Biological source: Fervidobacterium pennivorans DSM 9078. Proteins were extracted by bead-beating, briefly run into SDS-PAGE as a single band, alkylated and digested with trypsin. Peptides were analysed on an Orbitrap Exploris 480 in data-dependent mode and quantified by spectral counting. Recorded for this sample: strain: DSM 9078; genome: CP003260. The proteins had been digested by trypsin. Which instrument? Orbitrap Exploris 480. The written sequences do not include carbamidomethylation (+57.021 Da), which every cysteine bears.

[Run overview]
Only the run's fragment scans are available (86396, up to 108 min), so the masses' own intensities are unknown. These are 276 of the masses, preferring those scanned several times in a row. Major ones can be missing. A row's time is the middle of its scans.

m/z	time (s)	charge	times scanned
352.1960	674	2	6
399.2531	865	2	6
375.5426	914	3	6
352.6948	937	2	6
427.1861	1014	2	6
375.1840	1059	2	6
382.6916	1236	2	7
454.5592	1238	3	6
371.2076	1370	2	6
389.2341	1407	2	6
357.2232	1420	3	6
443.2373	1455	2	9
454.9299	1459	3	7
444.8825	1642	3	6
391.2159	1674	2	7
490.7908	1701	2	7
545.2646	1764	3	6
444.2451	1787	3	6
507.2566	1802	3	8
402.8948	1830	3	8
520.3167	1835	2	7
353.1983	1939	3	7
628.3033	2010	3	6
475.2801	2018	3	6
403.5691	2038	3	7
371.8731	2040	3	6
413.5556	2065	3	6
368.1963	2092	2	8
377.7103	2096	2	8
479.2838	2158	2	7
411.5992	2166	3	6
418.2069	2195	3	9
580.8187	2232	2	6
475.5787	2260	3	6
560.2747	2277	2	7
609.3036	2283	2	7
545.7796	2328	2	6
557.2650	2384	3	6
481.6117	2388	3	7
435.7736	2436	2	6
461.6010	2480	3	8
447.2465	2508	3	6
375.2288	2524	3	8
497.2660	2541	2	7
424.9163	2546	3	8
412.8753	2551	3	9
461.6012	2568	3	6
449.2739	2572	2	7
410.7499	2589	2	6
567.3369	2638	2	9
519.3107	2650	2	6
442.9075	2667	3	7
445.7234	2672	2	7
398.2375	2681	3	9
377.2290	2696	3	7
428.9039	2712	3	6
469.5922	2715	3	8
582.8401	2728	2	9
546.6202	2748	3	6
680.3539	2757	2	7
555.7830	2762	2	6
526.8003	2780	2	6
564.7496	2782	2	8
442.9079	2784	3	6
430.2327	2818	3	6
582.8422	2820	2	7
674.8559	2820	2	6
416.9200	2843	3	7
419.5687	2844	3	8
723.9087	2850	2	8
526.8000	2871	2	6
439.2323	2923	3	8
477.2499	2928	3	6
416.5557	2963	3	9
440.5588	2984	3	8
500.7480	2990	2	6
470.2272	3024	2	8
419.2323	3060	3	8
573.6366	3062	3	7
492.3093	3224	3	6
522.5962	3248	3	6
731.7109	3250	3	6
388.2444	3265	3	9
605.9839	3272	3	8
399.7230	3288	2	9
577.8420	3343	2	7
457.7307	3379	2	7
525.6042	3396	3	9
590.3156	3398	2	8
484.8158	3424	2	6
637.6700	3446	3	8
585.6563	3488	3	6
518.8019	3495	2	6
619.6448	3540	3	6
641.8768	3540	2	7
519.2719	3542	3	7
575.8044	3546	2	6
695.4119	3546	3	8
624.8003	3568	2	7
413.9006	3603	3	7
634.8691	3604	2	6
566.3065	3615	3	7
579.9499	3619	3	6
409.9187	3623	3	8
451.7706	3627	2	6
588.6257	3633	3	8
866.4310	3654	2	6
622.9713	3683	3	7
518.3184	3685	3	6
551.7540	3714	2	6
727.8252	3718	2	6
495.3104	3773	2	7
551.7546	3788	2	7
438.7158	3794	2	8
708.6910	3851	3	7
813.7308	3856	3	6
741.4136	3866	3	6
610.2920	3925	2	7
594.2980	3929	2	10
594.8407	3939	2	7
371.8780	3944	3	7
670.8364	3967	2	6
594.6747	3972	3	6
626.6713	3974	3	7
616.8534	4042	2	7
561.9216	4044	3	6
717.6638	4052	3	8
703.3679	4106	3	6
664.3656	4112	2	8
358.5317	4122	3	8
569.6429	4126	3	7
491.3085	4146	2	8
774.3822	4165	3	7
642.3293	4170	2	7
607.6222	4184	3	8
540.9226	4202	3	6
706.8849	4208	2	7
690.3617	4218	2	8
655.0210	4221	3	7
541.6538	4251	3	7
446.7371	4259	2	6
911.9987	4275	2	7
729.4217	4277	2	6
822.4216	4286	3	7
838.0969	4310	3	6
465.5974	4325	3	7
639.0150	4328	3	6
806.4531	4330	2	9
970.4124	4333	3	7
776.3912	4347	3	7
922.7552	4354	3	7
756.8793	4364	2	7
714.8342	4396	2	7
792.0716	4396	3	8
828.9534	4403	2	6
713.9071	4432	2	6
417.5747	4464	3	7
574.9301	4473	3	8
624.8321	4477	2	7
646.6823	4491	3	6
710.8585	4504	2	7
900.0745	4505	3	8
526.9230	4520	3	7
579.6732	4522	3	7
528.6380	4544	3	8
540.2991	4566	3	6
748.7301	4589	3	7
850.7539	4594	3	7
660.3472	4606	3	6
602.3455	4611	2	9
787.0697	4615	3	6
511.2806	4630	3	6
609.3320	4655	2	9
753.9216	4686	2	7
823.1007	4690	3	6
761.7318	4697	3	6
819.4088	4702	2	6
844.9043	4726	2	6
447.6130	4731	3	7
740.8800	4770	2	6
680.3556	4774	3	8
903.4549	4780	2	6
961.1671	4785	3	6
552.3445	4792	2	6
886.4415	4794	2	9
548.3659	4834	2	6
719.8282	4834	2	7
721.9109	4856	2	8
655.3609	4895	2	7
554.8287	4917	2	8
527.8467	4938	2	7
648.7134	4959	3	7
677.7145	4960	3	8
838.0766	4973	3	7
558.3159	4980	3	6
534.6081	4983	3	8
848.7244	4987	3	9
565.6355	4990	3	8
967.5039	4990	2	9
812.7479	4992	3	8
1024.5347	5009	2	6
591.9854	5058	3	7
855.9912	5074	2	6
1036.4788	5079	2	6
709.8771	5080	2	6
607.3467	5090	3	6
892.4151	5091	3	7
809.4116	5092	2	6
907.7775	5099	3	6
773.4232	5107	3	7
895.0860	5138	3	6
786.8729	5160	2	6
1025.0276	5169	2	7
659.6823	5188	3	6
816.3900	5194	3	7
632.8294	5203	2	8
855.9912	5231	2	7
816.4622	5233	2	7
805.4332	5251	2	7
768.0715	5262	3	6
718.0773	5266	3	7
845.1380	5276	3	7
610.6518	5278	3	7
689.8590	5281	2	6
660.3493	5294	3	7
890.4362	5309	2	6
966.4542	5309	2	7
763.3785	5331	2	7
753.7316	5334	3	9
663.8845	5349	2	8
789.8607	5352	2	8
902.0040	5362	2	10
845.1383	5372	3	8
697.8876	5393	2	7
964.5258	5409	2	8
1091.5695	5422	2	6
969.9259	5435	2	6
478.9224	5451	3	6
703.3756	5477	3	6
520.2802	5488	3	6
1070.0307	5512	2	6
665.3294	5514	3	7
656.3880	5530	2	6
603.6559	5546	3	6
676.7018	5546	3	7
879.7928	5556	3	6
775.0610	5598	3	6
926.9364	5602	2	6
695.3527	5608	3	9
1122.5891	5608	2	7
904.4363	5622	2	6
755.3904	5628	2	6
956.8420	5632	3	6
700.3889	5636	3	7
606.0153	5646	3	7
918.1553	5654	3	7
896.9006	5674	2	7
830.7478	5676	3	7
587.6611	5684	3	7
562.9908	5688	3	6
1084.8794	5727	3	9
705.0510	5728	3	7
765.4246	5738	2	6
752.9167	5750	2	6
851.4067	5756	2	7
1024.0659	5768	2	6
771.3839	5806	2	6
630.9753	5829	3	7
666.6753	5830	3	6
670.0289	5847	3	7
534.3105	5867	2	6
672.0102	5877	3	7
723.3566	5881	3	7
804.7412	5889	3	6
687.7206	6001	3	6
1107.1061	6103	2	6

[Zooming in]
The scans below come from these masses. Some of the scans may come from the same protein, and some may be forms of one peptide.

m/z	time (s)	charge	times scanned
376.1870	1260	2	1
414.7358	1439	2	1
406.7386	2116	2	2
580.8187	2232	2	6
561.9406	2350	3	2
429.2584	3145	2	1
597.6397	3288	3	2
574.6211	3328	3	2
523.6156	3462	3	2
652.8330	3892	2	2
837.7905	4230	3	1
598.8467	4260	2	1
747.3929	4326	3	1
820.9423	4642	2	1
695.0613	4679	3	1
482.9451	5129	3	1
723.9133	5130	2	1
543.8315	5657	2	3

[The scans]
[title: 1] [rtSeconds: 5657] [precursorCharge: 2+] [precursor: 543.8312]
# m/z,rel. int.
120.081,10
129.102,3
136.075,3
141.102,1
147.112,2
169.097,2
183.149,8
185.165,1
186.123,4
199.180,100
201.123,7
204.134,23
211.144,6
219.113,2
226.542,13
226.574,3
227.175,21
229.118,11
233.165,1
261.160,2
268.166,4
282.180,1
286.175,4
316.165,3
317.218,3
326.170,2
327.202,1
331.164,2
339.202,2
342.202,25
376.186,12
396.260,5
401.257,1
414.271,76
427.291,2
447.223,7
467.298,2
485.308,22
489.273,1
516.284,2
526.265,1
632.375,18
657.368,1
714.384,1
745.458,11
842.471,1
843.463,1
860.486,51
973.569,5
Top hit: LIDLFAPIGK
Match probability: 0.99
Also possible: -
Peak annotations: 147.112 = y1, 204.134 = y2, 317.218 = y3, 414.271 = y4, 485.308 = y5, 632.375 = y6, 745.458 = y7, 860.486 = y8, 973.569 = y9, 227.175 = b2, 342.202 = b3, 129.102 = y1-H2O, 186.123 = y2-H2O, 396.260 = y4-H2O, 842.471 = y8-H2O, 843.463 = y8-NH3, 199.180 = a2, 141.102 = internal AP-CO, 169.097 = internal AP, 183.149 = internal PI-CO, 201.123 = internal ID-CO, 211.144 = internal PI, 219.113 = internal FA, 229.118 = internal ID, 233.165 = internal LF-CO, 261.160 = internal LF, 268.166 = internal PIG, 282.180 = internal API, 316.165 = internal FAP, 339.202 = internal APIG, 376.186 = internal DLF, 447.223 = internal DLFA, 489.273 = internal IDLF, 120.081 = Imm-F

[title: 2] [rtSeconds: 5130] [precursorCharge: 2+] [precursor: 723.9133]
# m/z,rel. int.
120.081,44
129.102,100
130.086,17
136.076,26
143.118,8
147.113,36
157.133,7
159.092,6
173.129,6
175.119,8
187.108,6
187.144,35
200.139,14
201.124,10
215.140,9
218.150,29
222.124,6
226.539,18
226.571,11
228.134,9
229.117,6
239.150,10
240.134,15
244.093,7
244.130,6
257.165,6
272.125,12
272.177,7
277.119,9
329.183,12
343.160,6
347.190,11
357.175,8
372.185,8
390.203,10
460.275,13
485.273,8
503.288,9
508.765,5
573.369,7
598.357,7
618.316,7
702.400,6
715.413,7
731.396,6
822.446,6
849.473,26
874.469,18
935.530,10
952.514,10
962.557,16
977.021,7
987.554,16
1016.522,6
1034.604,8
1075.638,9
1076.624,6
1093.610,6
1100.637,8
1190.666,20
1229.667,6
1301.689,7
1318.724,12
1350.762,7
Top hit: KQDLIFEILEAK
Match probability: 0.99
Also possible: -
Peak annotations: 147.113 = y1, 218.150 = y2, 347.190 = y3, 460.275 = y4, 573.369 = y5, 702.400 = y6, 849.473 = y7, 962.557 = y8, 1075.638 = y9, 1190.666 = y10, 1318.724 = y11, 257.165 = b2, 372.185 = b3, 485.273 = b4, 598.357 = b5, 874.469 = b7, 987.554 = b8, 1100.637 = b9, 1229.667 = b10, 129.102 = y1-H2O, 130.086 = y1-NH3, 200.139 = y2-H2O, 201.124 = y2-NH3, 329.183 = y3-H2O, 1301.689 = y11-NH3, 239.150 = b2-H2O, 240.134 = b2-NH3, 229.117 = internal DL, 244.093 = internal QD, 277.119 = internal FE, 357.175 = internal QDL, 390.203 = internal IFE, 503.288 = internal LIFE, 120.081 = Imm-F

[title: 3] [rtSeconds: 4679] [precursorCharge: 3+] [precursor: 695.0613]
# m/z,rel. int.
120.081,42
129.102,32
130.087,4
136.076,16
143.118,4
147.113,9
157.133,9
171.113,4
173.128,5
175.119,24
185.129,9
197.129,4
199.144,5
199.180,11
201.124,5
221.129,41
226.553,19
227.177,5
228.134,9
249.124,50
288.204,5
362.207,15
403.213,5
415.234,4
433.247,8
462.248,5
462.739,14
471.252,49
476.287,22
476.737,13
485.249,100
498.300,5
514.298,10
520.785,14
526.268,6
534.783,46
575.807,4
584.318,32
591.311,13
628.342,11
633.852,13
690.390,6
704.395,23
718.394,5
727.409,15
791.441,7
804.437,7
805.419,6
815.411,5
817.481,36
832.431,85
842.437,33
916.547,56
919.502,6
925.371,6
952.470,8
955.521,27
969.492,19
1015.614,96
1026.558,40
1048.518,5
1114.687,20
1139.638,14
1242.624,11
Top hit: RLVEYGNHVVVLLDSLTR
Match probability: 0.99
Also possible: -
Peak annotations: 175.119 = y1, 476.287 = y4, 591.311 = y5, 704.395 = y6, 817.481 = y7, 916.547 = y8, 1015.614 = y9, 1114.687 = y10, 498.300 = b4, 718.394 = b6, 832.431 = b7, 969.492 = b8, 485.249 = b8++, 534.783 = b9++, 584.318 = b10++, 633.852 = b11++, 690.390 = b12++, 955.521 = y17-NH3++, 815.411 = b7-NH3, 952.470 = b8-NH3, 476.737 = b8-NH3++, 526.268 = b9-NH3++, 575.807 = b10-NH3++, 804.437 = a7, 173.128 = internal SL-CO, 199.144 = internal VV, 199.180 = internal LL-CO, 201.124 = internal SL, 227.177 = internal LL, 136.076 = Imm-Y
Likely interfering peptide: TFIAIDVNPEIR (2+), giving 249.124 = b2, 288.204 = y2, 362.207 = b3, 433.247 = b4, 514.298 = y4, 628.342 = y5, 727.409 = y6, 842.437 = y7, 1026.558 = y9, 1139.638 = y10

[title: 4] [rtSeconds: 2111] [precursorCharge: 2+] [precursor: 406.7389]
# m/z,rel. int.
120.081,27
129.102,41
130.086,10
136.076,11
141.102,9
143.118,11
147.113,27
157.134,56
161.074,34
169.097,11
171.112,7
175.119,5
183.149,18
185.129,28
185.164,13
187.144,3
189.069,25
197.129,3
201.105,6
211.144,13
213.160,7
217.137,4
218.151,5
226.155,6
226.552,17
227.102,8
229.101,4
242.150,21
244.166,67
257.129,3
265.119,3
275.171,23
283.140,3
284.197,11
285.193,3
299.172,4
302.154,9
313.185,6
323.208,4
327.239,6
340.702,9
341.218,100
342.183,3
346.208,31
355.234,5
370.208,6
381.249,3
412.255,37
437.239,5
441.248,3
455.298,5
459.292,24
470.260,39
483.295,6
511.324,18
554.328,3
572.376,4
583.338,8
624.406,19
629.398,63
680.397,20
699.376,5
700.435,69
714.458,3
Top hit: GMIVAPPK
Match probability: 0.99
Also possible: -
Peak annotations: 147.113 = y1, 244.166 = y2, 341.218 = y3, 412.255 = y4, 511.324 = y5, 624.406 = y6, 189.069 = b2, 302.154 = b3, 129.102 = y1-H2O, 130.086 = y1-NH3, 226.155 = y2-H2O, 323.208 = y3-H2O, 161.074 = a2, 284.197 = internal IVA, 381.249 = internal IVAP
Likely interfering peptide: IAGIIAGAK (2+), giving 185.129 = b2, 218.151 = y2, 242.150 = b3, 275.171 = y3, 346.208 = y4, 355.234 = b4, 459.292 = y5, 572.376 = y6, 629.398 = y7, 700.435 = y8

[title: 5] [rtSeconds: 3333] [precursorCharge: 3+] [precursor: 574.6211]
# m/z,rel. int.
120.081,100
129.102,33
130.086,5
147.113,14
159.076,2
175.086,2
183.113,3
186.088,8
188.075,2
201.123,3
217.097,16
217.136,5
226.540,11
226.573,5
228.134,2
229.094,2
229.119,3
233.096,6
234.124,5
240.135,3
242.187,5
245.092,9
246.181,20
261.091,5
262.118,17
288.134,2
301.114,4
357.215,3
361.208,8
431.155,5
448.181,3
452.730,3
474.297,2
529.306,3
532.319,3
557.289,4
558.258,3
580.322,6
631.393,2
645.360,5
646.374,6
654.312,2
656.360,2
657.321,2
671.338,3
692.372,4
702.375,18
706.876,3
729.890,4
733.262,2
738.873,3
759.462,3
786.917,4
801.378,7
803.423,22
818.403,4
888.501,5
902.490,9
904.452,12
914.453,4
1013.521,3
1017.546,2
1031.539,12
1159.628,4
Top hit: no reliable match
Part of the spectrum fits: FNADIKEVTGGNIDVK (3+), giving 147.113 = y1, 246.181 = y2, 262.118 = b2, 361.208 = y3, 448.181 = b4, 645.360 = y6, 702.375 = y7, 803.423 = y8, 818.403 = b7, 902.490 = y9, 1031.539 = y10, 1159.628 = y11

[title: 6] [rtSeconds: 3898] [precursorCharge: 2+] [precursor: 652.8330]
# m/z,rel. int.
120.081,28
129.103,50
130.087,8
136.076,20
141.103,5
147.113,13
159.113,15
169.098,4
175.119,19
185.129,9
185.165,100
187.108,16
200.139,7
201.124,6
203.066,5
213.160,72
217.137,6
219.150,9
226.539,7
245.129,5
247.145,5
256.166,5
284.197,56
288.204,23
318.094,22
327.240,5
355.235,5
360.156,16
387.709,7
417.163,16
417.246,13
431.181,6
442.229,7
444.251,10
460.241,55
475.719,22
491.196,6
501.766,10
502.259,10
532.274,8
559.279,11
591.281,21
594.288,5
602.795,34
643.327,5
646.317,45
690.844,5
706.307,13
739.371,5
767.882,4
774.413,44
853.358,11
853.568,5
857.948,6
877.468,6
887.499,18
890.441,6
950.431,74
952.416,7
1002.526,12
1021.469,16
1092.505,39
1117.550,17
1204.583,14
Top hit: VIAAPFDMPSEK
Match probability: 0.99
Also possible: -
Peak annotations: 147.113 = y1, 460.241 = y4, 591.281 = y5, 706.307 = y6, 950.431 = y8, 475.719 = y8++, 1021.469 = y9, 1092.505 = y10, 213.160 = b2, 284.197 = b3, 355.235 = b4, 129.103 = y1-H2O, 130.087 = y1-NH3, 442.229 = y4-H2O, 594.288 = y11-H2O++, 185.165 = a2, 327.240 = a4, 141.103 = internal AP-CO, 169.098 = internal AP, 185.129 = internal IA, 245.129 = internal PF, 256.166 = internal IAA, 360.156 = internal PFD, 491.196 = internal PFDM, 120.081 = Imm-F

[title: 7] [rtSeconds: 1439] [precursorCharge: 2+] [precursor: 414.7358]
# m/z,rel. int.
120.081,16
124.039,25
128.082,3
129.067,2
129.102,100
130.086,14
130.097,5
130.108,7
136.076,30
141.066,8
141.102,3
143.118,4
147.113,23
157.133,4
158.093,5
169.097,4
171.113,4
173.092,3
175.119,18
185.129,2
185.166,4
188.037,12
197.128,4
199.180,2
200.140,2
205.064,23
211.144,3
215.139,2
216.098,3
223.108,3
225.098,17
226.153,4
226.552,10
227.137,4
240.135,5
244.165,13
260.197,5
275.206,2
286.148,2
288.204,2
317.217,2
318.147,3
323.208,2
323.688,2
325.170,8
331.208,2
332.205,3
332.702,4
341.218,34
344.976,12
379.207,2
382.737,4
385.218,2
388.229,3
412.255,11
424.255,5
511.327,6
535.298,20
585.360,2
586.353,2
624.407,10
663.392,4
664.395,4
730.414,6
Compared with scan 4, the neutral mass is about 15.99 Da heavier. The peaks in common include scan 4's y1, y2, y3, y4, y5 and y6. Moved by the same mass: scan 4's b2 to 205.064, b3 to 318.147.
Top hit: GM[Oxidation]IVAPPK
Match probability: 0.99
Also possible: -
Peak annotations: 147.113 = y1, 244.165 = y2, 341.218 = y3, 412.255 = y4, 511.327 = y5, 624.407 = y6, 205.064 = b2, 318.147 = b3, 129.102 = y1-H2O, 130.086 = y1-NH3, 226.153 = y2-H2O, 227.137 = y2-NH3, 323.208 = y3-H2O, 141.066 = b2-CH4SO, 424.255 = b5-CH4SO, 382.737 = precursor-CH4SO++

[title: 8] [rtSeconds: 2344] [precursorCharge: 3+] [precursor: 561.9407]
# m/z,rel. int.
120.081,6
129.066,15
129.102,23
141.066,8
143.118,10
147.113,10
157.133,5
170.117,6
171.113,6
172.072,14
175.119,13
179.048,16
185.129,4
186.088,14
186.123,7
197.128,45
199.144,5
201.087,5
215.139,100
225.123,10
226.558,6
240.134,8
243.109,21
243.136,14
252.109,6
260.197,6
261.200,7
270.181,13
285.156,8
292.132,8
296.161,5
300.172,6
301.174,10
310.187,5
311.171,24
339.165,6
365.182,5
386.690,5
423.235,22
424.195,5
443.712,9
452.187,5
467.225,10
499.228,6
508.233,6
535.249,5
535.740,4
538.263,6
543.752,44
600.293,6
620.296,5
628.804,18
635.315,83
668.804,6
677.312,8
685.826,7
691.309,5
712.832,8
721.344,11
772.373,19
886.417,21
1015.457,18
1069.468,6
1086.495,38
Top hit: EIANGIAENHPDTFR
Match probability: 0.99
Also possible: -
Peak annotations: 175.119 = y1, 423.235 = y3, 538.263 = y4, 635.315 = y5, 772.373 = y6, 386.690 = y6++, 886.417 = y7, 443.712 = y7++, 1015.457 = y8, 508.233 = y8++, 1086.495 = y9, 543.752 = y9++, 600.293 = y10++, 628.804 = y11++, 685.826 = y12++, 721.344 = y13++, 243.136 = b2, 499.228 = y8-H2O++, 1069.468 = y9-NH3, 620.296 = y11-NH3++, 677.312 = y12-NH3++, 712.832 = y13-NH3++, 225.123 = b2-H2O, 296.161 = b3-H2O, 467.225 = b5-H2O, 215.139 = a2, 143.118 = internal GI-CO, 157.133 = internal IA-CO, 171.113 = internal GI, 172.072 = internal NG, 185.129 = internal IA, 186.088 = internal AN, 201.087 = internal AE, 243.109 = internal ANG, 252.109 = internal NH, 285.156 = internal NGI, 452.187 = internal AENH, 120.081 = Imm-F

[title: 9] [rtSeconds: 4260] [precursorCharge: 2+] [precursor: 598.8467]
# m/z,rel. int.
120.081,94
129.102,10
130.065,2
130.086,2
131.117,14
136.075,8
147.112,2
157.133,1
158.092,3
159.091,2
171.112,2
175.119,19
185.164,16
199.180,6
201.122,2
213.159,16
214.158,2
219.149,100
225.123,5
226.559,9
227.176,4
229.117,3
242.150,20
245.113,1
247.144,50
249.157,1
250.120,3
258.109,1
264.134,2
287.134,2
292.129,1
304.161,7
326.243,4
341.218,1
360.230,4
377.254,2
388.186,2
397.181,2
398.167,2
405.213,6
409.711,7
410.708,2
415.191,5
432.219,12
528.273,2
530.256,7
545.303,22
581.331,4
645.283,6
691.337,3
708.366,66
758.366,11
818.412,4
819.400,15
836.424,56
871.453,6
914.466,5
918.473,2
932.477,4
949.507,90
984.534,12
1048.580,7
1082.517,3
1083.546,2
Top hit: IVLLIDERPE
Match probability: 0.80
Also possible: -
Peak annotations: 245.113 = y2, 530.256 = y4, 645.283 = y5, 758.366 = y6, 871.453 = y7, 984.534 = y8, 213.159 = b2, 326.243 = b3, 185.164 = a2

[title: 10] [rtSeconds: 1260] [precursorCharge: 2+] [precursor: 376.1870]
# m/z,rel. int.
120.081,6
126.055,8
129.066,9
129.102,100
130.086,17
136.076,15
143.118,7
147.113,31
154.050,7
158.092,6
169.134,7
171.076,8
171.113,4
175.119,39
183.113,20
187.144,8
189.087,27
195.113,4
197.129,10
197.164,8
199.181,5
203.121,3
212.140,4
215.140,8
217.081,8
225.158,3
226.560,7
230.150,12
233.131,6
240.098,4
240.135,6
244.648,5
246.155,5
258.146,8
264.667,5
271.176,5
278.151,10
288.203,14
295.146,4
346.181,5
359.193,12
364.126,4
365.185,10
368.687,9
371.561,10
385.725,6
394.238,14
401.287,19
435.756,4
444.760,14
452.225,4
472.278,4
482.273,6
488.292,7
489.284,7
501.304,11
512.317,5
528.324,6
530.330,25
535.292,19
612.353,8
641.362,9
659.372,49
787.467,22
Top hit: SEGISMK
Match probability: 0.98
Also possible: -
Peak annotations: 147.113 = y1, 278.151 = y2, 365.185 = y3, 535.292 = y5, 217.081 = b2, 129.102 = y1-H2O, 130.086 = y1-NH3, 189.087 = a2

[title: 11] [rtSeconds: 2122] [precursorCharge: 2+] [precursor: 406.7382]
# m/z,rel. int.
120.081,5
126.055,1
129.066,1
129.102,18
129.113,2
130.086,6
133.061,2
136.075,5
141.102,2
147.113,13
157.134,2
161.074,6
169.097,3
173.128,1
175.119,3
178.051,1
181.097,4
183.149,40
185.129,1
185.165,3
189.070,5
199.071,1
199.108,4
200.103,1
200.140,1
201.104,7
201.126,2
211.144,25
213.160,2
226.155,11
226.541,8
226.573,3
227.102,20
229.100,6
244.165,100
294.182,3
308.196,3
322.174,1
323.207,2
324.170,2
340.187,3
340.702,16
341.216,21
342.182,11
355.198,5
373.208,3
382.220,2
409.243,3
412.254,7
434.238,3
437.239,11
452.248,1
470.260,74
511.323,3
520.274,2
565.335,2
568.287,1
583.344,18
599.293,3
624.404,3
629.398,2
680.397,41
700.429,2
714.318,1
Same precursor as scan 4 and at about the same time. Recurring here: scan 4's b2, y1, y2, y3, y4, y5 and y6.
Top hit: GMIVAPPK
Match probability: 0.99
Also possible: -
Peak annotations: 147.113 = y1, 244.165 = y2, 341.216 = y3, 412.254 = y4, 511.323 = y5, 624.404 = y6, 189.070 = b2, 129.102 = y1-H2O, 130.086 = y1-NH3, 226.155 = y2-H2O, 323.207 = y3-H2O, 161.074 = a2
Likely interfering peptide: MPLPEPK (2+), giving 229.100 = b2, 342.182 = b3, 373.208 = y3, 470.260 = y4, 583.344 = y5, 680.397 = y6

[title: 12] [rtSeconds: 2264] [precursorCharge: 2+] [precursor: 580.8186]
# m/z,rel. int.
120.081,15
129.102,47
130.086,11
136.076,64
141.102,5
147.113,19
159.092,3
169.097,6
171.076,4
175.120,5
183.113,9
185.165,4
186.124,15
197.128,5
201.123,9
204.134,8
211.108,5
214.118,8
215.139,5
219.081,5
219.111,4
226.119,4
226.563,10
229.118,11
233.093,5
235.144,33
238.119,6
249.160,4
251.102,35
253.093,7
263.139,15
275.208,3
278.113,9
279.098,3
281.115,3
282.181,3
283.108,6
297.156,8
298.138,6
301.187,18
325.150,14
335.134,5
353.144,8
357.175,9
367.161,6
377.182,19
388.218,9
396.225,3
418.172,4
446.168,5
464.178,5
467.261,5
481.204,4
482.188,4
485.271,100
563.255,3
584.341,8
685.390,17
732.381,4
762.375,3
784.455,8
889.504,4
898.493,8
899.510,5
Top hit: VYNVTVPPSGK
Match probability: 0.99
Also possible: -
Peak annotations: 147.113 = y1, 204.134 = y2, 388.218 = y4, 485.271 = y5, 584.341 = y6, 685.390 = y7, 784.455 = y8, 898.493 = y9, 263.139 = b2, 377.182 = b3, 129.102 = y1-H2O, 130.086 = y1-NH3, 186.124 = y2-H2O, 467.261 = y5-H2O, 235.144 = a2, 183.113 = internal VT-H2O, 197.128 = internal VP, 201.123 = internal VT, 214.118 = internal NV, 278.113 = internal YN, 136.076 = Imm-Y

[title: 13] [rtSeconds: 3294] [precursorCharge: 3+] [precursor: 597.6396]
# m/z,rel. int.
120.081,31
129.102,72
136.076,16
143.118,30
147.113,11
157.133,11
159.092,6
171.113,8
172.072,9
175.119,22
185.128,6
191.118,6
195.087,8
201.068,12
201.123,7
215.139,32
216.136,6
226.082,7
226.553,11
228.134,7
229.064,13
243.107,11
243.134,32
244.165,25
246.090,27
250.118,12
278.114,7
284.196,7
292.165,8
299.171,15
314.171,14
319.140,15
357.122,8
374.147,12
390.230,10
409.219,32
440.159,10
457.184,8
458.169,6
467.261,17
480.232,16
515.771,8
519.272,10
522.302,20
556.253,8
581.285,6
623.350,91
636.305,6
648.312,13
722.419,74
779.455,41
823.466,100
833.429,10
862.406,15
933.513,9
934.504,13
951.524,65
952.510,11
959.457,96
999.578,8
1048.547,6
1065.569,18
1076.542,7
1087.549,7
Top hit: IEAINYKPPEFANER
Match probability: 0.99
Also possible: -
Peak annotations: 175.119 = y1, 636.305 = y5, 862.406 = y7, 959.457 = y8, 480.232 = y8++, 1087.549 = y9, 243.134 = b2, 314.171 = b3, 215.139 = a2, 299.171 = internal AIN, 120.081 = Imm-F, 136.076 = Imm-Y

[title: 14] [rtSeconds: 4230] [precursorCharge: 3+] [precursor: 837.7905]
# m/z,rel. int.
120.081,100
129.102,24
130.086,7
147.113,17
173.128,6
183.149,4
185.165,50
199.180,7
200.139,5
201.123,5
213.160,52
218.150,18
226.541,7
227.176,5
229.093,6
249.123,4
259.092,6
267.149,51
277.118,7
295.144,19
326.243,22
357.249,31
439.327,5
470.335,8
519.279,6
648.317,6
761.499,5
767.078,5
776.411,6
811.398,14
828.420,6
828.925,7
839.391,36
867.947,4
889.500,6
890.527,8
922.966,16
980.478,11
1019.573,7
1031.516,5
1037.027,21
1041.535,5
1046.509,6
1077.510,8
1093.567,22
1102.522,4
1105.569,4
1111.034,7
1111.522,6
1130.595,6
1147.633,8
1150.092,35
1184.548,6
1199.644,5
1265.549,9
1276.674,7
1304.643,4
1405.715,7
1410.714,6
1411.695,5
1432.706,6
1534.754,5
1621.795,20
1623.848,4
Top hit: IVLLIDERPEEVTDIKESVDAK
Match probability: 0.99
Also possible: -
Peak annotations: 147.113 = y1, 218.150 = y2, 519.279 = y5, 648.317 = y6, 776.411 = y7, 889.500 = y8, 1105.569 = y10, 922.966 = y16++, 980.478 = y17++, 1037.027 = y18++, 1093.567 = y19++, 1150.092 = y20++, 1199.644 = y21++, 213.160 = b2, 326.243 = b3, 439.327 = b4, 129.102 = y1-H2O, 130.086 = y1-NH3, 200.139 = y2-H2O, 201.123 = y2-NH3, 185.165 = a2

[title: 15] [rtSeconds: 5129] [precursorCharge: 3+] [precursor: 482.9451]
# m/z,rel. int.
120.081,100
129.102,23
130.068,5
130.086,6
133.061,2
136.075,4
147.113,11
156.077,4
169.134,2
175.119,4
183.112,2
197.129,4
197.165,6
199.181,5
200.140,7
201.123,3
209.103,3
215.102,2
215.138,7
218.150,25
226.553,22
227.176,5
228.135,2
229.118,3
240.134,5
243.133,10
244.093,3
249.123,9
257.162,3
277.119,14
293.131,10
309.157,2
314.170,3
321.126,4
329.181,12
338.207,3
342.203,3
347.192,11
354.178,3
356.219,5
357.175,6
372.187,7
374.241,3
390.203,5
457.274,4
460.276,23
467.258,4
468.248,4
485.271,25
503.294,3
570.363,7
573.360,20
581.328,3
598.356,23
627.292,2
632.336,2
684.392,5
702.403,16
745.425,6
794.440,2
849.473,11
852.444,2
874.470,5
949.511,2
The same neutral mass as scan 2, in a different charge state and at about the same time. The peaks in common include scan 2's b7, y1, y2, y3, y4, y5, y6 and y7.
Top hit: KQDLIFEILEAK
Match probability: 0.99
Also possible: -
Peak annotations: 147.113 = y1, 218.150 = y2, 347.192 = y3, 460.276 = y4, 573.360 = y5, 702.403 = y6, 849.473 = y7, 257.162 = b2, 372.187 = b3, 485.271 = b4, 598.356 = b5, 745.425 = b6, 874.470 = b7, 129.102 = y1-H2O, 130.086 = y1-NH3, 200.140 = y2-H2O, 201.123 = y2-NH3, 329.181 = y3-H2O, 684.392 = y6-H2O, 240.134 = b2-NH3, 120.081 = b2-H2O++, 354.178 = b3-H2O, 467.258 = b4-H2O, 468.248 = b4-NH3, 581.328 = b5-NH3, 457.274 = a4, 570.363 = a5, 199.181 = internal LI-CO, 215.138 = internal EI-CO, 227.176 = internal LI, 229.118 = internal DL, 243.133 = internal EI, 244.093 = internal QD, 249.123 = internal FE-CO, 277.119 = internal FE, 314.170 = internal LEA, 338.207 = internal EIL-H2O, 342.203 = internal DLI, 356.219 = internal EIL, 357.175 = internal QDL, 374.241 = internal LIF, 390.203 = internal IFE

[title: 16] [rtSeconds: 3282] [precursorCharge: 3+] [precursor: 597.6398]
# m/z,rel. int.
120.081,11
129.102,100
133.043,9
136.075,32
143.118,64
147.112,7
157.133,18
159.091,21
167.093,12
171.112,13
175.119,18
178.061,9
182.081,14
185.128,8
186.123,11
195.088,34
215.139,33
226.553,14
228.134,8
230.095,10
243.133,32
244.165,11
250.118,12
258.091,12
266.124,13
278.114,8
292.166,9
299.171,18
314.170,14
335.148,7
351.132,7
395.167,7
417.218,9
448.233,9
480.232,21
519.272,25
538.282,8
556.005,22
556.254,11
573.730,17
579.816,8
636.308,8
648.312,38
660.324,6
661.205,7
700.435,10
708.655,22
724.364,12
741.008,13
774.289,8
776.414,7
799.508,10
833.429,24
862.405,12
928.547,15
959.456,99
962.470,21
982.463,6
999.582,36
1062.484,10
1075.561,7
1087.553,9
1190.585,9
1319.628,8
The same precursor as scan 13 and at about the same time. The peaks in common include scan 13's b2, b3, y1, y5, y7, y8, y8++ and y9.
Top hit: IEAINYKPPEFANER
Match probability: 0.99
Also possible: -
Peak annotations: 175.119 = y1, 636.308 = y5, 862.405 = y7, 959.456 = y8, 480.232 = y8++, 1087.553 = y9, 243.133 = b2, 314.170 = b3, 215.139 = a2, 299.171 = internal AIN, 120.081 = Imm-F, 136.075 = Imm-Y

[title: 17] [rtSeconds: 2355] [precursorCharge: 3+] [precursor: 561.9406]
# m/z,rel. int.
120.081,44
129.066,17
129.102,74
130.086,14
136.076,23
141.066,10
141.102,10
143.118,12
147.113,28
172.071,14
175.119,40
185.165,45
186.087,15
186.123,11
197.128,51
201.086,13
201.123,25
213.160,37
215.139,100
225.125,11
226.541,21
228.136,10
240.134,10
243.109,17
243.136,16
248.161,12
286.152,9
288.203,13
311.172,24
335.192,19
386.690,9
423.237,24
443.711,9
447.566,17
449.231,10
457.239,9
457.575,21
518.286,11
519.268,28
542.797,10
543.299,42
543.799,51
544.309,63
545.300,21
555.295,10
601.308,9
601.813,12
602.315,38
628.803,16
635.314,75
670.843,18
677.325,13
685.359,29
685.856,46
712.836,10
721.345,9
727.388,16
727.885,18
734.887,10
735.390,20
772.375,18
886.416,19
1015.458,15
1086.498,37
Same precursor as scan 8 and at about the same time. Recurring here: scan 8's y6, y6++, y7, y7++, y8, y9, y11++ and y13++.
Top hit: EIANGIAENHPDTFR
Match probability: 0.99
Also possible: -
Peak annotations: 175.119 = y1, 423.237 = y3, 635.314 = y5, 772.375 = y6, 386.690 = y6++, 886.416 = y7, 443.711 = y7++, 1015.458 = y8, 1086.498 = y9, 628.803 = y11++, 721.345 = y13++, 243.136 = b2, 712.836 = y13-NH3++, 225.125 = b2-H2O, 215.139 = a2, 243.109 = internal ANG, 120.081 = Imm-F

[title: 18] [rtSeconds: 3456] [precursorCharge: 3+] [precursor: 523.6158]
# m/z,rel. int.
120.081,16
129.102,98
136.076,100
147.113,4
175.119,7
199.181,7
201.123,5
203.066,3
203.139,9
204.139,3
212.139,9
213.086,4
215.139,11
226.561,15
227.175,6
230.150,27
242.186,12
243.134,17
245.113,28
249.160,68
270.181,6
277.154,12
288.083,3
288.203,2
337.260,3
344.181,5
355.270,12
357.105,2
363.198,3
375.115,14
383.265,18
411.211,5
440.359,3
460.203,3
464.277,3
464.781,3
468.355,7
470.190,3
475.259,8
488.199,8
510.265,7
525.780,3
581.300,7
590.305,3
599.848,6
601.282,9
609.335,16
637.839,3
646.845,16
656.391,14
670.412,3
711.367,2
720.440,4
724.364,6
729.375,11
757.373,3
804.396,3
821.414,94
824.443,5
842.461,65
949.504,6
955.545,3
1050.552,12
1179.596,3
Top hit: YILETKPDVFSTR
Match probability: 0.99
Also possible: -
Peak annotations: 175.119 = y1, 363.198 = y3, 510.265 = y4, 609.335 = y5, 724.364 = y6, 821.414 = y7, 411.211 = y7++, 949.504 = y8, 475.259 = y8++, 1050.552 = y9, 525.780 = y9++, 1179.596 = y10, 590.305 = y10++, 646.845 = y11++, 277.154 = b2, 804.396 = y7-NH3, 581.300 = y10-H2O++, 637.839 = y11-H2O++, 249.160 = a2, 199.181 = internal IL-CO, 212.139 = internal TK-H2O, 213.086 = internal PD, 215.139 = internal LE-CO, 227.175 = internal IL, 230.150 = internal TK, 243.134 = internal LE, 344.181 = internal LET, 120.081 = Imm-F, 136.076 = Imm-Y

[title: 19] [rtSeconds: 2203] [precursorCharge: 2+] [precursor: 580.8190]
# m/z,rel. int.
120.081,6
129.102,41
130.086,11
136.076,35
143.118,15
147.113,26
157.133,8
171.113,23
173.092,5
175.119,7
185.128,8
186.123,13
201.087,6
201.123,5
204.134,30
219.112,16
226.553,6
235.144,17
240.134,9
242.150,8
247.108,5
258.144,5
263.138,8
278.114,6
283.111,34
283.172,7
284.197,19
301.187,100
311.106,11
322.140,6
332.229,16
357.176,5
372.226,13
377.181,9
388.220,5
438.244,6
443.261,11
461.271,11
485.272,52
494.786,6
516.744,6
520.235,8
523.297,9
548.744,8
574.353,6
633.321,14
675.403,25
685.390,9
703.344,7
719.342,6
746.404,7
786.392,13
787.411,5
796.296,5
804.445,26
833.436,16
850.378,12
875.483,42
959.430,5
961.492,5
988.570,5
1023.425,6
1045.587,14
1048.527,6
Same precursor as scan 12. Shared peaks include that scan's b2, b3, y1, y2, y4, y5 and y7.
Top hit: VYNVTVPPSGK
Match probability: 0.99
Also possible: -
Peak annotations: 147.113 = y1, 204.134 = y2, 388.220 = y4, 485.272 = y5, 685.390 = y7, 263.138 = b2, 377.181 = b3, 129.102 = y1-H2O, 130.086 = y1-NH3, 186.123 = y2-H2O, 235.144 = a2, 136.076 = Imm-Y
Likely interfering peptide: M[Oxidation]YM[Oxidation]EMAAPGK (2+), giving 301.187 = y3, 311.106 = b2, 372.226 = y4, 443.261 = y5, 703.344 = y7, 850.378 = y8

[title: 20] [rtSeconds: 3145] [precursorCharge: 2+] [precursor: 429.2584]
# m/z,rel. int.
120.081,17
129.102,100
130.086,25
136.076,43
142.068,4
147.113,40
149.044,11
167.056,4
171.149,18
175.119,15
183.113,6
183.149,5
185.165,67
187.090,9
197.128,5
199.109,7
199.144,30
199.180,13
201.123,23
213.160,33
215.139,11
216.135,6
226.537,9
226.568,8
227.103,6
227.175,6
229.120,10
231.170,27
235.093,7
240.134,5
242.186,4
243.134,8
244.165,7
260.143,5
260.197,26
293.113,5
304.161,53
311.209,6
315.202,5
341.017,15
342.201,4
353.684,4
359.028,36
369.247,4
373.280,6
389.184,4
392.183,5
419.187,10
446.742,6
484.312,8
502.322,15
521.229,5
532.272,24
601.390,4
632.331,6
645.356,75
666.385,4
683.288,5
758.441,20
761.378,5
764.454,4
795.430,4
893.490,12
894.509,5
Top hit: VLLIDER
Match probability: 0.95
Also possible: -
Peak annotations: 175.119 = y1, 304.161 = y2, 419.187 = y3, 532.272 = y4, 645.356 = y5, 758.441 = y6, 213.160 = b2, 185.165 = a2, 342.201 = internal LID

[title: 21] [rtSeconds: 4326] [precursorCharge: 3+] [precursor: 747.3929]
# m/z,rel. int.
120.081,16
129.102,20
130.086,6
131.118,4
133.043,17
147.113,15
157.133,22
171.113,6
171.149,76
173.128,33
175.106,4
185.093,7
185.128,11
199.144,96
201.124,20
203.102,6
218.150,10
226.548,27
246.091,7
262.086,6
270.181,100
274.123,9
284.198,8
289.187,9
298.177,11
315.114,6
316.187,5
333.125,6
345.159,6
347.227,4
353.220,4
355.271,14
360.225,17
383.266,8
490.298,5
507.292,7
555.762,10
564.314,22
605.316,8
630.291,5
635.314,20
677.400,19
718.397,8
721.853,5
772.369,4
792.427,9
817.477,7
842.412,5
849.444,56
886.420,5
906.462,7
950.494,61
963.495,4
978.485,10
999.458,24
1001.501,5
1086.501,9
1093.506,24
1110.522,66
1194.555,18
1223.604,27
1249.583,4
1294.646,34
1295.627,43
Relative to scan 8, the neutral mass is about 556.36 Da heavier. Shared peaks include that scan's y5, y6, y7 and y9.
Top hit: TTILKEIANGIAENHPDTFR
Match probability: 0.90
Also possible: -
Peak annotations: 635.314 = y5, 772.369 = y6, 886.420 = y7, 1086.501 = y9, 842.412 = y15++, 906.462 = y16++, 203.102 = b2, 316.187 = b3, 185.093 = b2-H2O, 298.177 = b3-H2O, 270.181 = b5-H2O++, 175.106 = a2, 120.081 = Imm-F
Likely interfering peptide: VVALCTGDLGFAAAK (2+), giving 147.113 = y1, 199.144 = b2, 218.150 = y2, 289.187 = y3, 360.225 = y4, 383.266 = b4, 507.292 = y5, 564.314 = y6, 677.400 = y7, 792.427 = y8, 849.444 = y9, 950.494 = y10, 1110.522 = y11, 1223.604 = y12, 1294.646 = y13

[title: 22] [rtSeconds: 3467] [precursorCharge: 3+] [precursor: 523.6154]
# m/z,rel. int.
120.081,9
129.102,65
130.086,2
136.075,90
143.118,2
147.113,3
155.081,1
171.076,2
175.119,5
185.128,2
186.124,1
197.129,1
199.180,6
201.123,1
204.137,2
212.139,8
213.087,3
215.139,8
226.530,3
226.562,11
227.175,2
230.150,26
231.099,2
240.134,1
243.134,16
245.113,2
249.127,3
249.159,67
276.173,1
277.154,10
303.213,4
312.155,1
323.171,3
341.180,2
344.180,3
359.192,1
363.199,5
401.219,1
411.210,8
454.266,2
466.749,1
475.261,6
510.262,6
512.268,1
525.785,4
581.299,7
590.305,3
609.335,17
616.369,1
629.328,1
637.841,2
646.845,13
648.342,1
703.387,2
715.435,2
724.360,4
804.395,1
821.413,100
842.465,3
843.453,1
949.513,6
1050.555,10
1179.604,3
The same precursor as scan 18 and at about the same time. Recurring here: that scan's y7++, y8, y8++, y9, y9++, y10, y10++ and y11++.
Top hit: YILETKPDVFSTR
Match probability: 0.99
Also possible: -
Peak annotations: 175.119 = y1, 363.199 = y3, 510.262 = y4, 609.335 = y5, 724.360 = y6, 821.413 = y7, 411.210 = y7++, 949.513 = y8, 475.261 = y8++, 1050.555 = y9, 525.785 = y9++, 1179.604 = y10, 590.305 = y10++, 646.845 = y11++, 703.387 = y12++, 277.154 = b2, 804.395 = y7-NH3, 466.749 = y8-NH3++, 581.299 = y10-H2O++, 637.841 = y11-H2O++, 249.159 = a2, 199.180 = internal IL-CO, 212.139 = internal TK-H2O, 213.087 = internal PD, 215.139 = internal LE-CO, 227.175 = internal IL, 230.150 = internal TK, 231.099 = internal ET, 243.134 = internal LE, 312.155 = internal PDV, 341.180 = internal KPD, 344.180 = internal LET, 359.192 = internal ETK, 120.081 = Imm-F, 136.075 = Imm-Y

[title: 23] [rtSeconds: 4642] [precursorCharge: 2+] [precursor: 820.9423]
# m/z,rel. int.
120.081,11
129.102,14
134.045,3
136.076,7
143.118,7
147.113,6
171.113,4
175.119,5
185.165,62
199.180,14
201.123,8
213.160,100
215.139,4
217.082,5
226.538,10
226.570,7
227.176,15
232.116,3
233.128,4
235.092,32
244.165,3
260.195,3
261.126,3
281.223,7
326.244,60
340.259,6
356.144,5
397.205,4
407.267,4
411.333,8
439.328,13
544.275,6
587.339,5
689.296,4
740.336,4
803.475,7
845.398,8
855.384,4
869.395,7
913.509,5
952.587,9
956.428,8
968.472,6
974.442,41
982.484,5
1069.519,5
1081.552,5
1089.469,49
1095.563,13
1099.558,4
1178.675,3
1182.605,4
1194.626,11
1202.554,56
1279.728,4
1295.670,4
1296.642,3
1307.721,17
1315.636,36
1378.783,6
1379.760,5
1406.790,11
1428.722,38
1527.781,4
Relative to scan 20, this peptide measures about 783.37 Da heavier. Shifted by that mass: scan 20's y3 to 1202.554 (y10 here), y4 to 1315.636 (y11 here), y5 to 1428.722 (y12 here).
Top hit: IVLLIDERPEEVTD
Match probability: 0.99
Also possible: -
Peak annotations: 134.045 = y1, 235.092 = y2, 689.296 = y6, 845.398 = y7, 974.442 = y8, 1089.469 = y9, 1202.554 = y10, 1315.636 = y11, 1428.722 = y12, 1527.781 = y13, 213.160 = b2, 326.244 = b3, 439.328 = b4, 952.587 = b8, 1178.675 = b10, 1307.721 = b11, 1406.790 = b12, 217.082 = y2-H2O, 956.428 = y8-H2O, 185.165 = a2, 411.333 = a4, 1279.728 = a11, 199.180 = internal LL-CO, 201.123 = internal VT, 227.176 = internal LL, 340.259 = internal LLI, 356.144 = internal PEE

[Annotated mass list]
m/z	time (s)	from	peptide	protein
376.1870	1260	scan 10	SEGISMK	rho
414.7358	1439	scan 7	GM[Oxidation]IVAPPK	rho
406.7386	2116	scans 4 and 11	GMIVAPPK	rho
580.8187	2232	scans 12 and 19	VYNVTVPPSGK	rho
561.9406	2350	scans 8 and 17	EIANGIAENHPDTFR	rho
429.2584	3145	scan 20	VLLIDER	rho
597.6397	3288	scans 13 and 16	IEAINYKPPEFANER	rho
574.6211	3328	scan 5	unknown	-
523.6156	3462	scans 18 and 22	YILETKPDVFSTR	rho
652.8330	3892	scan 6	VIAAPFDMPSEK	rho
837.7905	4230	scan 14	IVLLIDERPEEVTDIKESVDAK	rho
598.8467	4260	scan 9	IVLLIDERPE (uncertain)	rho, if the peptide is right
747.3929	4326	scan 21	TTILKEIANGIAENHPDTFR	rho
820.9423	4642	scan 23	IVLLIDERPEEVTD	rho
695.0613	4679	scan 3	RLVEYGNHVVVLLDSLTR	rho
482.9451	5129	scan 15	KQDLIFEILEAK	rho
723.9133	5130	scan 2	KQDLIFEILEAK	rho
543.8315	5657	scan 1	LIDLFAPIGK	rho

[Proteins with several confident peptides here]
- Scans 1, 2, 3, 4, 6, 7, 8, 10, 11, 12, 13, 14, 15, 16, 17, 18, 19, 20, 21, 22 and 23: 14 peptides of Transcription termination factor Rho (rho, H9UBJ4). These scans cover residues 2-8, 35-46, 119-133, 148-170, 174-181, 185-238, 252-269 and 273-283 of its 422 residues. Scan 9 may belong here too.